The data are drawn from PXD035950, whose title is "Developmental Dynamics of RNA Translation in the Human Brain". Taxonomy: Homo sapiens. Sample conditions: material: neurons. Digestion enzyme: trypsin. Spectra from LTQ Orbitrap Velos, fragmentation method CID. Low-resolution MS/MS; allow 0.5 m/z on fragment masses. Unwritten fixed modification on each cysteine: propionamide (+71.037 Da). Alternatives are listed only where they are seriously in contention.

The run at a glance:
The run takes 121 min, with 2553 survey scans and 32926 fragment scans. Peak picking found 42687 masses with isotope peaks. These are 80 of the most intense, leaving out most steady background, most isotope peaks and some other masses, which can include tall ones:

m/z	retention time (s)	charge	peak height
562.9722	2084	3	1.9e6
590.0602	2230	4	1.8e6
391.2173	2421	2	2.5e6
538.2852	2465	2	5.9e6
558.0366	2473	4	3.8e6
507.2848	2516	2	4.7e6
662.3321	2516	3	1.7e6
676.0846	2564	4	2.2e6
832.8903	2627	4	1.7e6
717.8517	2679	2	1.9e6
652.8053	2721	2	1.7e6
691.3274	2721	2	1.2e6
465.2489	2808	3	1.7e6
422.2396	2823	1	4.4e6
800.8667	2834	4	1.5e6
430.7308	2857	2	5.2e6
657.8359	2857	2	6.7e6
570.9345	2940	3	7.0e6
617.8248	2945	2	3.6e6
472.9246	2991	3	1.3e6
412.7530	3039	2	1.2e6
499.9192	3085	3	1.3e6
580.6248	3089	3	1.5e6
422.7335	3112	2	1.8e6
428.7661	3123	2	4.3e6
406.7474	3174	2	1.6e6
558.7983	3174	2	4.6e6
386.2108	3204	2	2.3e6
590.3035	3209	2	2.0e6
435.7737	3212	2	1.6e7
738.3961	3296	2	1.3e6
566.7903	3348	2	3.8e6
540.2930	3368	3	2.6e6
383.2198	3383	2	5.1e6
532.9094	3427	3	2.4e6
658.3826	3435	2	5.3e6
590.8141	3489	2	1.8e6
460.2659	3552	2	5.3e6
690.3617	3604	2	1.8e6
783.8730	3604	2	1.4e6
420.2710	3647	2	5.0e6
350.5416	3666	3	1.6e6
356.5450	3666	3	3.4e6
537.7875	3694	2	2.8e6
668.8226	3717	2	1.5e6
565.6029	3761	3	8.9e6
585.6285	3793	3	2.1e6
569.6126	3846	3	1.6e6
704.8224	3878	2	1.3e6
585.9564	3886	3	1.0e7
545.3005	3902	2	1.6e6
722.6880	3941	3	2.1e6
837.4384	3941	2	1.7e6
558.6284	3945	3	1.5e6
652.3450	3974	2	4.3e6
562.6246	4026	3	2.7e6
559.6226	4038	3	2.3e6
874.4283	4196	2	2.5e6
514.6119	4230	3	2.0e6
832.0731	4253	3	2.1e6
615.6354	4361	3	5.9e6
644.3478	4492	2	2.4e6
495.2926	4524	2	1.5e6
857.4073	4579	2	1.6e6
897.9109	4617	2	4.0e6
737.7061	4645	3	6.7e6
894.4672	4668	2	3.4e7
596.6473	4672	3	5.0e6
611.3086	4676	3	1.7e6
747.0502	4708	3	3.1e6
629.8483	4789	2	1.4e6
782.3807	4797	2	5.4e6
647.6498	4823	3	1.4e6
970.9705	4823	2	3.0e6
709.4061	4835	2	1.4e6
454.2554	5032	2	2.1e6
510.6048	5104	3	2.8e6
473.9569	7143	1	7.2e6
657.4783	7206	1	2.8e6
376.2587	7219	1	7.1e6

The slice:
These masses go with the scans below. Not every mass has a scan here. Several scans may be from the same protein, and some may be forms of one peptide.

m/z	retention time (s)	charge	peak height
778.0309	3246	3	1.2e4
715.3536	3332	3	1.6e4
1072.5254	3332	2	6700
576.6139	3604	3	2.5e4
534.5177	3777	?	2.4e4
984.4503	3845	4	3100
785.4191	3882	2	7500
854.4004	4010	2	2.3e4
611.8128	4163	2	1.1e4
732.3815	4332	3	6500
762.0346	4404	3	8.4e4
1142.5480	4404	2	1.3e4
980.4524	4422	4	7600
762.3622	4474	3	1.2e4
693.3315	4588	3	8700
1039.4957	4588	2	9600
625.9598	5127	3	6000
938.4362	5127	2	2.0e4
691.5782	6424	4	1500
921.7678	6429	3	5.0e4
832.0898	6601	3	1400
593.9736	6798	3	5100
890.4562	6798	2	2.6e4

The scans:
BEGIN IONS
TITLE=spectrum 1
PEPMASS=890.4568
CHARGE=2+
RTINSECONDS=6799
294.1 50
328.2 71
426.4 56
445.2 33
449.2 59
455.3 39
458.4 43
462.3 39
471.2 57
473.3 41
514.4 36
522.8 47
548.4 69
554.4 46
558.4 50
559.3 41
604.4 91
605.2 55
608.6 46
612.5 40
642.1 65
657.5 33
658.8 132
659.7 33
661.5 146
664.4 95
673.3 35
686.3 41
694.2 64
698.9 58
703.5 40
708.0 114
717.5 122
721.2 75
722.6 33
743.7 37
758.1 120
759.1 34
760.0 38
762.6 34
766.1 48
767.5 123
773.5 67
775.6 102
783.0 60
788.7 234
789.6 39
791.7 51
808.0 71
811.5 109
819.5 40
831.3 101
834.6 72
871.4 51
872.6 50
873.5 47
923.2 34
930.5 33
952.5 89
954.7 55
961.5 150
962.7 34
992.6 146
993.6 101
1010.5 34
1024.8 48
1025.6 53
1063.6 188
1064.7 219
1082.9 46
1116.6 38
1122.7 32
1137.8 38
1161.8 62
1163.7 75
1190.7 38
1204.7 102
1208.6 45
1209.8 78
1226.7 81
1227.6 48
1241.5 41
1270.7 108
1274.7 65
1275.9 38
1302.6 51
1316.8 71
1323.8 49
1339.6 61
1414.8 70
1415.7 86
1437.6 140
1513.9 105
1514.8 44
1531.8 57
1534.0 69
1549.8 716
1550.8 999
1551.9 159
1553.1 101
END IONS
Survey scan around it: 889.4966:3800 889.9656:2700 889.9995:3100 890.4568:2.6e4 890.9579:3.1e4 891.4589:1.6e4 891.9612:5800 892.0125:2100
First choice: IVDILYATDEGFVIPD
Match probability: 0.85
Alternatives: none
Peak labels: {"b3": 328.2, "b5": 554.4, "b6": 717.5, "b7": 788.7, "b7 isotope": 789.6, "y9": 992.6, "y9 isotope": 993.6, "y10": 1063.6, "b11": 1190.7, "y11-H2O": 1208.6, "y11": 1226.7, "y11 isotope": 1227.6, "y12": 1339.6, "b14-H2O": 1531.8, "b14": 1549.8}

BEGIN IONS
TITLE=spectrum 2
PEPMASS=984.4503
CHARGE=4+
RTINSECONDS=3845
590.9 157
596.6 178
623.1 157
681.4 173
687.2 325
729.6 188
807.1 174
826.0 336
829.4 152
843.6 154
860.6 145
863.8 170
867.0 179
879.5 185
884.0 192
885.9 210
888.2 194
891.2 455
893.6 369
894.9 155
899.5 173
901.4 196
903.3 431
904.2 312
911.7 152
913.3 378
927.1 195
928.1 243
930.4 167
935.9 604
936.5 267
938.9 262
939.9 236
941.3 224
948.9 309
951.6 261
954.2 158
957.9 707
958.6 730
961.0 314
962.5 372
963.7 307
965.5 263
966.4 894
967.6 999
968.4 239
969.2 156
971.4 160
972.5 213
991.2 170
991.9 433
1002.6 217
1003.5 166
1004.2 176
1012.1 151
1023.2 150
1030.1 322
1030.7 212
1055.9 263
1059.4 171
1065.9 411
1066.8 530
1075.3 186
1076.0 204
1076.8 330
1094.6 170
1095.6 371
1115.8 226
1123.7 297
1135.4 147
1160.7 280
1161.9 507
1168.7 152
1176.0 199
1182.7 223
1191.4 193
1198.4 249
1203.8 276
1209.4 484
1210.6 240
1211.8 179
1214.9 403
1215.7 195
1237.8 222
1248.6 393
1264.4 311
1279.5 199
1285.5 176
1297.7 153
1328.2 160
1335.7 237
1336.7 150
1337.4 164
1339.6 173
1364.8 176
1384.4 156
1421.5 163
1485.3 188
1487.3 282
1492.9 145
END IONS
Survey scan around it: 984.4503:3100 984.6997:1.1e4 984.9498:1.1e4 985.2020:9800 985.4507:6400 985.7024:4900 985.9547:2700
First choice: KLAGDM(ox)GELALEGAEGQVEGSAPDKEAGNQPQSSDGTTSS
Match probability: 0.90
Alternatives: none
Peak labels: {"b12++": 623.1, "b27+++": 891.2, "b18++": 893.6, "b19++": 957.9, "y10": 966.4, "b21++": 1030.1, "b22++ or b32+++": 1065.9, "y11": 1094.6, "b35+++": 1161.9, "b37+++": 1214.9, "b38+++ or y13-NH3": 1248.6, "b27++": 1335.7, "b29++": 1421.5, "b30++": 1485.3}

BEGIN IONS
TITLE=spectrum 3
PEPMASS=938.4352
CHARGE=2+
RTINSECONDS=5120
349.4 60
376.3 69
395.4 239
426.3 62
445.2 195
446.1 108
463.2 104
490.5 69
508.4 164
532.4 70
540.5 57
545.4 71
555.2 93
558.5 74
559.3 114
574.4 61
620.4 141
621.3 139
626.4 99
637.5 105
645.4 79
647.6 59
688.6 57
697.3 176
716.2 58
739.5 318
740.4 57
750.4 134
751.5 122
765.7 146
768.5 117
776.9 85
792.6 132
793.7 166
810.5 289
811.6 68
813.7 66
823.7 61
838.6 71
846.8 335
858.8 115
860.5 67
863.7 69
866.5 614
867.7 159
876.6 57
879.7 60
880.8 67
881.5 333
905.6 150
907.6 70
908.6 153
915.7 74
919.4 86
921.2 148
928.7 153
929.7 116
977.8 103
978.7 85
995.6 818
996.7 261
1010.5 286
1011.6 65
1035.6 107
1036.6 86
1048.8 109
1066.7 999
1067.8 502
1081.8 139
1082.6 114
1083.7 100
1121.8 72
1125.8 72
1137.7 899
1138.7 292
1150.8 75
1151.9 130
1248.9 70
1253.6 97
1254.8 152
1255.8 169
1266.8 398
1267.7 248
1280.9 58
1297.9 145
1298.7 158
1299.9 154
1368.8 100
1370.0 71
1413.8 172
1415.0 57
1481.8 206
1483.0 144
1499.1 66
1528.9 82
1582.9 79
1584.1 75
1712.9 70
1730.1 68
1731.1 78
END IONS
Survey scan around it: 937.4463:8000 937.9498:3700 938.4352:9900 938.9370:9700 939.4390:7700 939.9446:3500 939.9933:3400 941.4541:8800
First choice: AIYDFEAAEDNELTFK
Match probability: 0.99
Alternatives: none
Peak labels: {"y3": 395.4, "b4": 463.2, "y4-H2O": 490.5, "y4": 508.4, "y5": 637.5, "b6": 739.5, "b6 isotope": 740.4, "y6": 751.5, "b7-H2O": 792.6, "b7": 810.5, "b7 isotope": 811.6, "y14++": 846.8, "b8-H2O": 863.7, "y7": 866.5, "y7 isotope": 867.7, "b8": 881.5, "y8": 995.6, "y8 isotope": 996.7, "b9": 1010.5, "b9 isotope": 1011.6, "y9": 1066.7, "y9 isotope": 1067.8, "y10": 1137.7, "y10 isotope": 1138.7, "y11": 1266.8, "y11 isotope": 1267.7, "b12": 1368.8, "b12 isotope": 1370.0, "y12": 1413.8, "y12 isotope": 1415.0, "b13": 1481.8, "b13 isotope": 1483.0, "y13": 1528.9, "b14": 1582.9, "b15-NH3": 1712.9}

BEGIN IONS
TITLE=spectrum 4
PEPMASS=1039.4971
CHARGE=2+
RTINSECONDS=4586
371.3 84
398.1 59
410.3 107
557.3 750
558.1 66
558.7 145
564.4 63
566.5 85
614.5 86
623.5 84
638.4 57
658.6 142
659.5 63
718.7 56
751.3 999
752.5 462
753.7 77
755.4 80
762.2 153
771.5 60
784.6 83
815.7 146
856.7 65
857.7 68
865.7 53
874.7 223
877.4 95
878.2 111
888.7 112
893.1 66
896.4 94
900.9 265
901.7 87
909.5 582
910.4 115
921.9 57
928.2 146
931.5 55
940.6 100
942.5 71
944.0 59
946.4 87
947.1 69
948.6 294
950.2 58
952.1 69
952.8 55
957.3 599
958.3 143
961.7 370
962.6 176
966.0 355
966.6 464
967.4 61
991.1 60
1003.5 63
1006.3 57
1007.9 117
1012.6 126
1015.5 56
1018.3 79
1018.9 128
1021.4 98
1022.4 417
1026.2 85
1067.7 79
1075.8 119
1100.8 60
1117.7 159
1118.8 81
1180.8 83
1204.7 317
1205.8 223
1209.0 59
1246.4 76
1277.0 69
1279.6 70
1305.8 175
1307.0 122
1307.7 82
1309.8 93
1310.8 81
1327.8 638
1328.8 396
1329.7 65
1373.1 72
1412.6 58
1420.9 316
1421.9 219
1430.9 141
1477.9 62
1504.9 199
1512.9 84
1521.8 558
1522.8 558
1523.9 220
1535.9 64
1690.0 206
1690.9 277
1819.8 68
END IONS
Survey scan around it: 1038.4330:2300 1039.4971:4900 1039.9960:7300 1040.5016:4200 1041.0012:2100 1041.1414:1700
First choice: FRFDGQPINETDTPAQLE
Match probability: 0.99
Alternatives: none
Peak labels: {"y3-H2O": 371.3, "y5": 557.3, "y5 isotope": 558.1, "b4": 566.5, "b5": 623.5, "y6": 658.6, "y6 isotope": 659.5, "b6": 751.3, "b6 isotope": 752.5, "y8-H2O": 856.7, "y8-NH3": 857.7, "y8": 874.7, "b16++": 909.5, "y17-H2O++ or b17-H2O++": 957.3, "b8": 961.7, "b8 isotope": 962.6, "y17++ or b17++": 966.0, "y9": 1003.5, "b9": 1075.8, "y10-NH3": 1100.8, "y10": 1117.7, "y10 isotope": 1118.8, "b10": 1204.7, "b10 isotope": 1205.8, "b11": 1305.8, "b11 isotope": 1307.0, "y12-H2O": 1309.8, "y12-H2O isotope": 1310.8, "y12": 1327.8, "y12 isotope": 1328.8, "b12": 1420.9, "b12 isotope": 1421.9, "b13-NH3": 1504.9, "y14": 1512.9, "b13": 1521.8, "b13 isotope": 1522.8, "b15": 1690.0}

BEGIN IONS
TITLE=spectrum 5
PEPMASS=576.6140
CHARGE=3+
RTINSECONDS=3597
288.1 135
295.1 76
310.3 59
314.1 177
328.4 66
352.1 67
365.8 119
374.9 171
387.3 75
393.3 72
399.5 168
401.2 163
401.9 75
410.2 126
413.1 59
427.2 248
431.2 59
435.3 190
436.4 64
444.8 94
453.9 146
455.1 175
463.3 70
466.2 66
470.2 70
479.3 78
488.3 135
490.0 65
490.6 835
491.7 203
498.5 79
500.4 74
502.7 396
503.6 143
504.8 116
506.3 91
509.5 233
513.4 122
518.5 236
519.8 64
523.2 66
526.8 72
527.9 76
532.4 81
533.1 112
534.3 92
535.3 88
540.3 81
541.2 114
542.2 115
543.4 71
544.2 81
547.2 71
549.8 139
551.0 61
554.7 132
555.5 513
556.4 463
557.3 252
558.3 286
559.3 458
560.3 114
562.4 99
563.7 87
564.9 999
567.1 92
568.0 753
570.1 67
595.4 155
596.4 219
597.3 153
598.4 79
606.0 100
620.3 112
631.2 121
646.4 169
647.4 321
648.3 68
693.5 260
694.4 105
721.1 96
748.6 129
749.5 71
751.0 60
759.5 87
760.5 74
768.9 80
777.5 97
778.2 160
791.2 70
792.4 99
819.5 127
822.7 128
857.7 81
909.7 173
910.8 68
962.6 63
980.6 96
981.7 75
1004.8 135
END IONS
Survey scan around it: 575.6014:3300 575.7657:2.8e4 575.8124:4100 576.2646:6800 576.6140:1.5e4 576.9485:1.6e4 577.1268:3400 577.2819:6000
First choice: KM(ox)GSNLTASEEEFLR
Match probability: 0.99
Alternatives: none
Peak labels: {"y2": 288.1, "b7++": 374.9, "b8++": 410.2, "y3": 435.3, "y3 isotope": 436.4, "b9++": 453.9, "y8++": 490.6, "b10++": 518.5, "b6 or b12++": 647.4, "y5": 693.5, "y5 isotope": 694.4, "b13++": 721.1, "b7": 748.6, "b7 isotope": 749.5, "b14++": 777.5, "b8": 819.5, "y6": 822.7, "y7": 909.7, "y7 isotope": 910.8, "y8": 980.6, "y8 isotope": 981.7}

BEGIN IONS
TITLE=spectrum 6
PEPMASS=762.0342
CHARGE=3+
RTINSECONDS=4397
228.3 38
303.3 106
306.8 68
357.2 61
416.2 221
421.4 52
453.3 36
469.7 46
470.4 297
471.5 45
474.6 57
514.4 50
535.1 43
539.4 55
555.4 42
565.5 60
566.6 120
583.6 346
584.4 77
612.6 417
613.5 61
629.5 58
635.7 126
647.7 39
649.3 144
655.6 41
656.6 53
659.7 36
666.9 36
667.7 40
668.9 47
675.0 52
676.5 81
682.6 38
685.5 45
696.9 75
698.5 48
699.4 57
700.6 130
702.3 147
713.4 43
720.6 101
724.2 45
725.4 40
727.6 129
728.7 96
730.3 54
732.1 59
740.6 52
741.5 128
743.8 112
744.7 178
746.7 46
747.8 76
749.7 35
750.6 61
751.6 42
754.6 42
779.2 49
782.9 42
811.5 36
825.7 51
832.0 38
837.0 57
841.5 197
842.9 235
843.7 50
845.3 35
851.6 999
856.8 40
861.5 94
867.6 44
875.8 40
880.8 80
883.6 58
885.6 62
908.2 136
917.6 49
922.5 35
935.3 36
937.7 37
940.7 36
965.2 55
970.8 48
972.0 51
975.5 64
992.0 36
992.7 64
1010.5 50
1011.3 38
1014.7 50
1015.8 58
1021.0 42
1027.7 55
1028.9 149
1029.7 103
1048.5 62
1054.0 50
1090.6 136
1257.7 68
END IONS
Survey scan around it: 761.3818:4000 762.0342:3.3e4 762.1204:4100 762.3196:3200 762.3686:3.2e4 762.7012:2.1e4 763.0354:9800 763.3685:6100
First choice: NIELICQENEGENDPVLQR
Match probability: 0.99
Alternatives: none
Peak labels: {"b2": 228.3, "y2": 303.3, "b3": 357.2, "y3": 416.2, "b4": 470.4, "b4 isotope": 471.5, "b5": 583.6, "b5 isotope": 584.4, "y5": 612.6, "y5 isotope": 613.5, "y11++": 635.7, "y12++": 700.6, "y6": 727.6, "y7": 841.5, "y14++": 851.6, "y15++": 908.2, "y8": 970.8, "b8": 1014.7, "y9": 1027.7, "y17++": 1028.9, "b10": 1257.7}

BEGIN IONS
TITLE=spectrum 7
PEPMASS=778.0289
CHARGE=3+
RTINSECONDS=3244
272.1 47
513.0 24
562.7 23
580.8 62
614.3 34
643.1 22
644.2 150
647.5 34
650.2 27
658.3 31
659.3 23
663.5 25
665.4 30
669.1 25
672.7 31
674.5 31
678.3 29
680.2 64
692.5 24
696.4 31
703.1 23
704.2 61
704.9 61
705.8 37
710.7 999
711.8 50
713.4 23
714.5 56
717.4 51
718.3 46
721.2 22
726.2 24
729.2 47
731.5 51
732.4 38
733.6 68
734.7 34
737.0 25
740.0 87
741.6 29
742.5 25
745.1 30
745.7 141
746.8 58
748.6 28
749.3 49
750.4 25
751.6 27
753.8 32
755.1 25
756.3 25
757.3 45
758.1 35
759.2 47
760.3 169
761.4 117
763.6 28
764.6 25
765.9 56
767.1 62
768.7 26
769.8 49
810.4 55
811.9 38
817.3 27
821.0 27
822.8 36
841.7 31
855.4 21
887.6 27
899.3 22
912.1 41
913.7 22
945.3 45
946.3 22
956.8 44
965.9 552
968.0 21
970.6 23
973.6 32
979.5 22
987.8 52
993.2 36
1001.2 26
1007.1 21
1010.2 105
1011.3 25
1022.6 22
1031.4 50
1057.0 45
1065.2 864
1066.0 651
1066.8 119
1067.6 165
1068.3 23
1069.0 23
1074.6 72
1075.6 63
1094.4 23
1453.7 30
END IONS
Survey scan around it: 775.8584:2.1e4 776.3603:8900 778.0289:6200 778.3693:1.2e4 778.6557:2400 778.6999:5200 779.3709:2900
First choice: EIETYCLLIDGEDGSCSKSK
Match probability: 0.90
Alternatives: none
Peak labels: {"y6": 710.7, "y6 isotope": 711.8, "b6": 810.4}

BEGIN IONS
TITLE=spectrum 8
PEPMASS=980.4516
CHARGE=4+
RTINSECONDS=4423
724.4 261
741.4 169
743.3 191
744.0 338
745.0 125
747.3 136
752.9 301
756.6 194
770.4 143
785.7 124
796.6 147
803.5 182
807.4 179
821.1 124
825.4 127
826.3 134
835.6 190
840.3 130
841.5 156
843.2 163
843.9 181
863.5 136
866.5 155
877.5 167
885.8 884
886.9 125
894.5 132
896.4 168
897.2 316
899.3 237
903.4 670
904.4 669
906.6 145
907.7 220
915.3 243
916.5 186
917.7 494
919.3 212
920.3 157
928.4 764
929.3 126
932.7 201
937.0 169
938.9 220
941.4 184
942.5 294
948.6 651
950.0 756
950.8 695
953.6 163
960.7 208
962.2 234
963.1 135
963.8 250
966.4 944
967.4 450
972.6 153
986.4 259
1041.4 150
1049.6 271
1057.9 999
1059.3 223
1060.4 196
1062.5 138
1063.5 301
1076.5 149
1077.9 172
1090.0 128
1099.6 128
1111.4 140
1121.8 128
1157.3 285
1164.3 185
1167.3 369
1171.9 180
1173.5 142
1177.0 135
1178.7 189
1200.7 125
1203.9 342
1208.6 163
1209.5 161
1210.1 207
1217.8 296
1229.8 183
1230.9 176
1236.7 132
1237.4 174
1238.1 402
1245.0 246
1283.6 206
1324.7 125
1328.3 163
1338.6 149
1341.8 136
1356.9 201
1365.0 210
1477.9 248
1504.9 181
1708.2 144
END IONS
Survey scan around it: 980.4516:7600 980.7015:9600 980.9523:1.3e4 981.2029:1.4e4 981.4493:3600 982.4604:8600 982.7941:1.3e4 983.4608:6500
First choice: KLAGDMGELALEGAEGQVEGSAPDKEAGNQPQSSDGTTSS
Match probability: 0.90
Alternatives: none
Peak labels: {"y8": 741.4, "b27+++ or b18++": 885.8, "y18++": 903.4, "b19++": 950.0, "y10": 966.4, "y10 isotope": 967.4, "b10": 986.4, "b22++": 1057.9, "b11": 1099.6, "y12 or y25-H2O++": 1208.6, "y25++": 1217.8}

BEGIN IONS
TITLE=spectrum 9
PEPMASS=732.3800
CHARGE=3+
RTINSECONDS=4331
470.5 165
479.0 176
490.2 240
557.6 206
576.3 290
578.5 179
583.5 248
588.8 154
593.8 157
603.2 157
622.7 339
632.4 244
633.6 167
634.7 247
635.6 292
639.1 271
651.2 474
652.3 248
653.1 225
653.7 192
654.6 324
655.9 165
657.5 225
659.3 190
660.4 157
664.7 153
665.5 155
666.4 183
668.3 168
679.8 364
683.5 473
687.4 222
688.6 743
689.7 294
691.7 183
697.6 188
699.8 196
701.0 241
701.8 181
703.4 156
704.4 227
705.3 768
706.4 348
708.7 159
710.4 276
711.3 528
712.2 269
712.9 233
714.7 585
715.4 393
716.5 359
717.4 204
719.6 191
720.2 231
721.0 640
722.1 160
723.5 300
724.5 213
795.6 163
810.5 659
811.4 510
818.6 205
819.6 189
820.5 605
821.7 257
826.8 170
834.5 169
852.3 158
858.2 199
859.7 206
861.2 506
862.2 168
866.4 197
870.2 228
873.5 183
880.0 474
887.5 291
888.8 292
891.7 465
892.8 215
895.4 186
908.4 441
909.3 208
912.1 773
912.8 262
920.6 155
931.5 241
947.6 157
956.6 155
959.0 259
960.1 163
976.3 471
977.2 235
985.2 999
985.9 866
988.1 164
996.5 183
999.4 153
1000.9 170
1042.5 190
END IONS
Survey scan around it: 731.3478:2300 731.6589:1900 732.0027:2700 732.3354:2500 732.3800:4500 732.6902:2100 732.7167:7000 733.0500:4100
First choice: ILM(ox)TTFPNKELADESQTLK
Match probability: 0.98
Alternatives: none
Peak labels: {"y5 or b5": 576.3, "y12++ or b12++": 688.6, "y6": 705.3, "y6 isotope": 706.4, "b6": 723.5, "y14++ or b14++": 810.5, "y7 or b7": 820.5, "y15++": 861.2, "y17++": 985.2}

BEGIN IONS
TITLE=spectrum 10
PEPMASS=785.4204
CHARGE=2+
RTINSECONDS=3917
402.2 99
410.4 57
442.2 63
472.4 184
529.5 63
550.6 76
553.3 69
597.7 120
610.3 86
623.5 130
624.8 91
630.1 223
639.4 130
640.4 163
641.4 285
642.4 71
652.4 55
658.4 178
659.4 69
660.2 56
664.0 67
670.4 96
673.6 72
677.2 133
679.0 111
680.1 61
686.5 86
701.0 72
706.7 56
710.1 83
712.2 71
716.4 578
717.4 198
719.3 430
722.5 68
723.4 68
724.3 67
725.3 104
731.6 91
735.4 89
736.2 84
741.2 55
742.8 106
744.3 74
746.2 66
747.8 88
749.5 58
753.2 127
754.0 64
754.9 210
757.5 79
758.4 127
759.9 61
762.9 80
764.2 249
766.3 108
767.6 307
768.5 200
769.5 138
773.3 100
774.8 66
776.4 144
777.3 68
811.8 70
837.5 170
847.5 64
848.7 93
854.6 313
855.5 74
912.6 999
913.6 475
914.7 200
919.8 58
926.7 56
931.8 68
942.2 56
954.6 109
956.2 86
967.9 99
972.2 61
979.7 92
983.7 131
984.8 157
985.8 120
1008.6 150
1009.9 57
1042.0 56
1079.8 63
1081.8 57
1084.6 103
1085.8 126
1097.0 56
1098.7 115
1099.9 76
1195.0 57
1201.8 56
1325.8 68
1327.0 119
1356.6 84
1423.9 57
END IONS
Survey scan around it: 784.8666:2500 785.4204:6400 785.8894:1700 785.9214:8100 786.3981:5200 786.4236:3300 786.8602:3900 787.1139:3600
First choice: SRLQ(deam)TAPVPM(ox)PDLK
Match probability: 0.90
Alternatives: none
Peak labels: {"y4": 472.4, "b6-H2O": 640.4, "b6-NH3": 641.4, "b6-NH3 isotope": 642.4, "b6": 658.4, "b6 isotope": 659.4, "y12++": 664.0, "y6": 716.4, "y6 isotope": 717.4, "parent-H2O++": 776.4, "b8-NH3": 837.5, "b8": 854.6, "b8 isotope": 855.5, "y8": 912.6, "y8 isotope": 913.6, "y9": 983.7, "y10": 1084.6, "b10": 1098.7, "b13": 1423.9}

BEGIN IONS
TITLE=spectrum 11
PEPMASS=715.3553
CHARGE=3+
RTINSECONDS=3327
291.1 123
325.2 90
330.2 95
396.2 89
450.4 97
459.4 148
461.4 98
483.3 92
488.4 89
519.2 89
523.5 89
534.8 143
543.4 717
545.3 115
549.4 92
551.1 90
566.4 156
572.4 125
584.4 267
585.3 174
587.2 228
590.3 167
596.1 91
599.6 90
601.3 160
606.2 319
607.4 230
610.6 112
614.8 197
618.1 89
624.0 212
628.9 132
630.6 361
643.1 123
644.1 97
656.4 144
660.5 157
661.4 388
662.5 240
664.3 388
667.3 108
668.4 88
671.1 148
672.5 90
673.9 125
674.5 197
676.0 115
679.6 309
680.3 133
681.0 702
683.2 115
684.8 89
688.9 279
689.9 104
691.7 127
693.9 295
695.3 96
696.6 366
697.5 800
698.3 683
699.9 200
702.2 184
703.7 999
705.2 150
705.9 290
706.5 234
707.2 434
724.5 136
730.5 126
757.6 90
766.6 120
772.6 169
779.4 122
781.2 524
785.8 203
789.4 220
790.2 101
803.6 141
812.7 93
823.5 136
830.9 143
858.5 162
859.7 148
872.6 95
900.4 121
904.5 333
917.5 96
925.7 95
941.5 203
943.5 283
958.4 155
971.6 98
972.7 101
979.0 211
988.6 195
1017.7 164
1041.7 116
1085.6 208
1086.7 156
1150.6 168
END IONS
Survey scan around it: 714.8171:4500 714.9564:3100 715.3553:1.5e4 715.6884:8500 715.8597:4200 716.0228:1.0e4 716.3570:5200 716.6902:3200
First choice: STAPQVLSTSSPAQQAENEAK
Match probability: 0.99
Alternatives: none
Peak labels: {"y4": 461.4, "y10++": 543.4, "b6": 584.4, "y5": 590.3, "y12++": 630.6, "y6": 661.4, "y13++": 681.0, "b7": 697.5, "y14++": 724.5, "y15++": 781.2, "y7": 789.4, "y7 isotope": 790.2, "y8": 917.5, "y9": 988.6, "y10": 1085.6, "y10 isotope": 1086.7}

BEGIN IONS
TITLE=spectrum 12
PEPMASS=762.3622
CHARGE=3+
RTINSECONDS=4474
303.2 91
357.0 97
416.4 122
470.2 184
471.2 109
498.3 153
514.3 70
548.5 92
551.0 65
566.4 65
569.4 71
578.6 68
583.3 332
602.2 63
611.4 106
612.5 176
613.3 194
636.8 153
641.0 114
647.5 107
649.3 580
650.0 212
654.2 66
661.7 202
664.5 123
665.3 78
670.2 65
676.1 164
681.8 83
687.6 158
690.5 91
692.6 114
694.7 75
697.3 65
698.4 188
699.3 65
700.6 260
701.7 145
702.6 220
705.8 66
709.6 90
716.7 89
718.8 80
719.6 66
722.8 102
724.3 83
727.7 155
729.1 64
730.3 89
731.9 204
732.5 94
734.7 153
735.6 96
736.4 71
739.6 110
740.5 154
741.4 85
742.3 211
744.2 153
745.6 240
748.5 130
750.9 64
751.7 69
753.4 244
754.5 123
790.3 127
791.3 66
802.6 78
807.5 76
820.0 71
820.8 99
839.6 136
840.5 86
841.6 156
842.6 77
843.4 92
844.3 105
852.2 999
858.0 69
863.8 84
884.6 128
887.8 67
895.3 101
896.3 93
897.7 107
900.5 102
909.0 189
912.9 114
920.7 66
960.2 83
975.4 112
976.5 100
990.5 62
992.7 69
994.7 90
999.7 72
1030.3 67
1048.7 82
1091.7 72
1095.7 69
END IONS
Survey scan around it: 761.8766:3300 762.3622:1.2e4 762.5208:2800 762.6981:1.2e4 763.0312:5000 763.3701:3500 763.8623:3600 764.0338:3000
Against scan 6, the neutral mass is about 0.98 Da heavier. Recurring here: that scan's b5, y2, y3, y5, y6 and y7.
First choice: NIELICQEN(deam)EGENDPVLQR
Match probability: 0.70
Alternatives: NIELICQ(deam)ENEGENDPVLQR (0.20)
The fragments leave the site open.
Peak labels (best match): {"y2": 303.2, "y3": 416.4, "y9++": 514.3, "b5-NH3": 566.4, "b5": 583.3, "y5": 612.5, "b11-H2O++": 649.3, "b12++": 722.8, "y6": 727.7, "b6-NH3": 740.5, "b6-NH3 isotope": 741.4, "y7": 841.6, "y7 isotope": 842.6, "y14++": 852.2}

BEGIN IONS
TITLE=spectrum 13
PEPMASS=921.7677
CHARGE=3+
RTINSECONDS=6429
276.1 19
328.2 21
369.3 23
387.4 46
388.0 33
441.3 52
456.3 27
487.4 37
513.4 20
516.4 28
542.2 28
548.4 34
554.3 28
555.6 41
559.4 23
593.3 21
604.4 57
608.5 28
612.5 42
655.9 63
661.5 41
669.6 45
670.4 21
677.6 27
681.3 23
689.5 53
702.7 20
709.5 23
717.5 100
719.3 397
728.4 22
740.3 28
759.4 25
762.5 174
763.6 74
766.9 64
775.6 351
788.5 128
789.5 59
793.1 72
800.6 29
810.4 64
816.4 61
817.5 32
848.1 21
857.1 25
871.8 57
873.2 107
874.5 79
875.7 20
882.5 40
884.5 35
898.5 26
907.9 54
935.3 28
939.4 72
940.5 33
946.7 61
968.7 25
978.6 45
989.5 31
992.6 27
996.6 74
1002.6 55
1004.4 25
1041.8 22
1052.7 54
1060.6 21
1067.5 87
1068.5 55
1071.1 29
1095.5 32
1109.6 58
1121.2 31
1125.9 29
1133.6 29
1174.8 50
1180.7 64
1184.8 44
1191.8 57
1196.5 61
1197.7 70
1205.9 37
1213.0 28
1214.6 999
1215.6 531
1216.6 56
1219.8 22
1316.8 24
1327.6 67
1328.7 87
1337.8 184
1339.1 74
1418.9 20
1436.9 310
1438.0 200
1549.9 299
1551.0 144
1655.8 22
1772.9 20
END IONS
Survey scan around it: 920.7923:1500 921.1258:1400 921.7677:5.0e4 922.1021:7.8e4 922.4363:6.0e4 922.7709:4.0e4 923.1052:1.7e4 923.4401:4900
Against scan 1, the neutral mass is about 983.38 Da heavier. Recurring here: scan 1's b3, b5, b6, b7 and b14.
First choice: IVDILYATDEGFVIPDEGGPQEEQE
Match probability: 0.99
Alternatives: none
Peak labels: {"y2": 276.1, "b3": 328.2, "b4": 441.3, "b5": 554.3, "b6": 717.5, "b13++": 719.3, "y6": 759.4, "b14++": 775.6, "b7": 788.5, "b7 isotope": 789.5, "y7": 816.4, "y7 isotope": 817.5, "b10": 1133.6, "y11-H2O": 1196.5, "y11": 1214.6, "y11 isotope": 1215.6, "y12": 1327.6, "b12": 1337.8, "b13-H2O": 1418.9, "b13": 1436.9, "b13 isotope": 1438.0, "b14": 1549.9, "b14 isotope": 1551.0}

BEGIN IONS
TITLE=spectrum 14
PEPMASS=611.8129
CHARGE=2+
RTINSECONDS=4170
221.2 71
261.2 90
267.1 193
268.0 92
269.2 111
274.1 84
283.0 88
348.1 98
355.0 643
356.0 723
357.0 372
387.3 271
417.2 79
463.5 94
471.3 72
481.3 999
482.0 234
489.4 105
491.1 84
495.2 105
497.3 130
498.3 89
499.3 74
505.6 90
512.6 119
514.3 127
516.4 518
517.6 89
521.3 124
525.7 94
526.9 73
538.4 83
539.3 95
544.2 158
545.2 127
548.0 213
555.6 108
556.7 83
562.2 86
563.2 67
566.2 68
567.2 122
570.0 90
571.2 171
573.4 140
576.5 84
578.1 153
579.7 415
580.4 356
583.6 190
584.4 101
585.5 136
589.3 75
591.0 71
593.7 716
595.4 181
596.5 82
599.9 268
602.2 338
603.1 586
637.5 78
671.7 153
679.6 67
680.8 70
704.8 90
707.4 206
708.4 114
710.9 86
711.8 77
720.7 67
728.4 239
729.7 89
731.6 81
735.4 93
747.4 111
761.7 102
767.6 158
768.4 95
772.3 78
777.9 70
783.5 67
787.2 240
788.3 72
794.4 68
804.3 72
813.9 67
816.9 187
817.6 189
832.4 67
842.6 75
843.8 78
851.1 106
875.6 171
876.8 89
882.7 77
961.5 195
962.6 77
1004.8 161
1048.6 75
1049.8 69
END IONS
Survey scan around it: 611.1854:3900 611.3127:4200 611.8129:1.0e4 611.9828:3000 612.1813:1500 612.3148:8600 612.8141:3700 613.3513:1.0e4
First choice: M(ox)AEM(ox)LVELVR
Match probability: 0.99
Alternatives: none
Peak labels: {"b3": 348.1, "y3": 387.3, "b4": 495.2, "y4": 516.4, "y4 isotope": 517.6, "y9++": 538.4, "parent-H2O++": 603.1, "b6": 707.4, "b6 isotope": 708.4, "y6": 728.4, "y7": 875.6, "b9": 1048.6}

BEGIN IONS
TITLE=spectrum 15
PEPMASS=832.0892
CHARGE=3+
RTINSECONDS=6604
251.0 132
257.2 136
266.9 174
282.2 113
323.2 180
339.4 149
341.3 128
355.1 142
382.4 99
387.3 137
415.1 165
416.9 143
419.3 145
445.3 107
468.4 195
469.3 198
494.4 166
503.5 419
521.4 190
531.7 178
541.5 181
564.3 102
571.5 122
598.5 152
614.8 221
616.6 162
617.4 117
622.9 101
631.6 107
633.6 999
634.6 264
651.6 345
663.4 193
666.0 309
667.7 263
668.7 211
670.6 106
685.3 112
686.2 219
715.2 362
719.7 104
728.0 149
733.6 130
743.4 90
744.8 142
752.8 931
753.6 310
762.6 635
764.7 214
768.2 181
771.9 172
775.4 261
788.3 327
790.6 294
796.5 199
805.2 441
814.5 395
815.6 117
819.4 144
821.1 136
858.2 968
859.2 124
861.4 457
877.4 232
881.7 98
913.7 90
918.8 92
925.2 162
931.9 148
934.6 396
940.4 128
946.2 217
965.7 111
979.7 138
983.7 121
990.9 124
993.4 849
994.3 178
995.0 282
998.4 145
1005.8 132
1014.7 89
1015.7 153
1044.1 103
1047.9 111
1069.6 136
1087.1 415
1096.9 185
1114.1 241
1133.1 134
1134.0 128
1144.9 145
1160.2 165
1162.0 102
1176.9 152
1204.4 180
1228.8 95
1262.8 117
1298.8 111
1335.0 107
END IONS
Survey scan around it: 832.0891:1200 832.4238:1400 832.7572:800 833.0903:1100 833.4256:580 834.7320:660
First choice: QGIGLFPSNFVTADLTAEPEM(ox)IK
Match probability: 0.98
Alternatives: none
Peak labels: {"b5": 469.3, "b6-H2O": 598.5, "b6": 616.6, "b12++": 631.6, "y5": 633.6, "y5 isotope": 634.6, "y6": 762.6, "b17-H2O++": 858.2, "y8": 934.6, "y17++": 940.4, "y9": 1047.9}

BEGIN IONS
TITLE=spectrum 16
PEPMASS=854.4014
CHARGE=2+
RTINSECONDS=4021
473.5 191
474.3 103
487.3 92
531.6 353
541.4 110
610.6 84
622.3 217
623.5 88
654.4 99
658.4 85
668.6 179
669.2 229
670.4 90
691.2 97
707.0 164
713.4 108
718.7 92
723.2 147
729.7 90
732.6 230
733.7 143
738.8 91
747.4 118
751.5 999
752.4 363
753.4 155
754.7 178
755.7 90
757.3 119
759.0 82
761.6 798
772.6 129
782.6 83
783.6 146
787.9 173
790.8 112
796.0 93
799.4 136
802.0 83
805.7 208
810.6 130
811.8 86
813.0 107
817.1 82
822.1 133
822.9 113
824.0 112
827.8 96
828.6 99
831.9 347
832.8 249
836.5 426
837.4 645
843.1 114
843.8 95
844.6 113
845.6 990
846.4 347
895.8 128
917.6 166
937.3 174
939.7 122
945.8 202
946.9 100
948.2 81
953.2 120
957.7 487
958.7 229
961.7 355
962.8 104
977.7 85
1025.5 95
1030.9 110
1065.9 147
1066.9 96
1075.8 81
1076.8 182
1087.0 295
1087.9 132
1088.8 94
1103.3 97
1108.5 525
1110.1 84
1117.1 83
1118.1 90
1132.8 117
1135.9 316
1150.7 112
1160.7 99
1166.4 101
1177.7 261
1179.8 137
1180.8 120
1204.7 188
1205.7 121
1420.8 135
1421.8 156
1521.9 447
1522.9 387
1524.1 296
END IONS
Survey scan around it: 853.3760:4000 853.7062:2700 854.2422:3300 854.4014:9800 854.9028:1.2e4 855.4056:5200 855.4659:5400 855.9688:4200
Relative to scan 4, the neutral mass is about 370.19 Da lighter. Recurring here: scan 4's b6, b8, b9, b10, b12 and b13. Moved by the same mass: that scan's y10 to 747.4 (y7 here), y12 to 957.7 (y9 here).
First choice: FRFDGQPINETDTPA
Match probability: 0.98
Alternatives: none
Peak labels: {"y7": 747.4, "b6": 751.5, "b6 isotope": 752.4, "b13++": 761.6, "parent-H2O++": 845.6, "y9": 957.7, "y9 isotope": 958.7, "b8": 961.7, "b8 isotope": 962.8, "b9": 1075.8, "b10": 1204.7, "b10 isotope": 1205.7, "b12": 1420.8, "b13": 1521.9, "b13 isotope": 1522.9}

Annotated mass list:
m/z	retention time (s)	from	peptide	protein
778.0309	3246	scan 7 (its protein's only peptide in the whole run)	EIETYCLLIDGEDGSCSKSK	KRT27 (or a close relative), a contaminant (rests on one peptide)
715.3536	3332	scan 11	STAPQVLSTSSPAQQAENEAK	NSFL1C
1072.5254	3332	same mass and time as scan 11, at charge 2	STAPQVLSTSSPAQQAENEAK	NSFL1C
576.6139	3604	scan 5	KM(ox)GSNLTASEEEFLR	CTNNBIP1
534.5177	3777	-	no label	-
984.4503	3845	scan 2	KLAGDM(ox)GELALEGAEGQVEGSAPDKEAGNQPQSSDGTTSS	PKIG
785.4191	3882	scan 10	SRLQ(deam)TAPVPM(ox)PDLK	MAPT
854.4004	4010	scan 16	FRFDGQPINETDTPA	SUMO3 (or a close relative)
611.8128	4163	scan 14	M(ox)AEM(ox)LVELVR	MRFAP1
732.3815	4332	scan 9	ILM(ox)TTFPNKELADESQTLK	NSFL1C
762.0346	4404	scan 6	NIELICQENEGENDPVLQR	MAPRE1
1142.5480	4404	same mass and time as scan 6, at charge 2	NIELICQENEGENDPVLQR	MAPRE1
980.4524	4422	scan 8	KLAGDMGELALEGAEGQVEGSAPDKEAGNQPQSSDGTTSS	PKIG
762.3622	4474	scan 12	NIELICQEN(deam)EGENDPVLQR (site uncertain)	MAPRE1
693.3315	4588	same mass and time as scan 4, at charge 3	FRFDGQPINETDTPAQLE	SUMO3 (or a close relative)
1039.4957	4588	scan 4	FRFDGQPINETDTPAQLE	SUMO3 (or a close relative)
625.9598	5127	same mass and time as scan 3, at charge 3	AIYDFEAAEDNELTFK	STAM
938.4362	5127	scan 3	AIYDFEAAEDNELTFK	STAM
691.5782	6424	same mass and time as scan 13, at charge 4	IVDILYATDEGFVIPDEGGPQEEQE	MAPRE1
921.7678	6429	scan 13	IVDILYATDEGFVIPDEGGPQEEQE	MAPRE1
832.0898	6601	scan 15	QGIGLFPSNFVTADLTAEPEM(ox)IK	STAM
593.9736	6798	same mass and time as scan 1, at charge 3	IVDILYATDEGFVIPD	MAPRE1
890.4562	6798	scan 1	IVDILYATDEGFVIPD	MAPRE1

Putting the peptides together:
- Scans 1, 6, 12 and 13: 3 peptides of Microtubule-associated protein RP/EB family member 1 (MAPRE1, Q15691). These scans cover residues 223-266 of its 268 residues.
- Scans 3 and 15: 2 peptides of Signal transducing adapter molecule 1 (STAM, Q92783). These scans cover residues 217-232 and 254-276 of its 540 residues.
- Scans 4 and 16: 2 peptides of Small ubiquitin-related modifier 3 (SUMO3, P55854). These scans cover residues 59-76 of its 103 residues. Each could also come from a close relative.
- Scans 9 and 11: 2 peptides of NSFL1 cofactor p47 (NSFL1C, Q9UNZ2). These scans cover residues 262-282 and 338-356 of its 370 residues.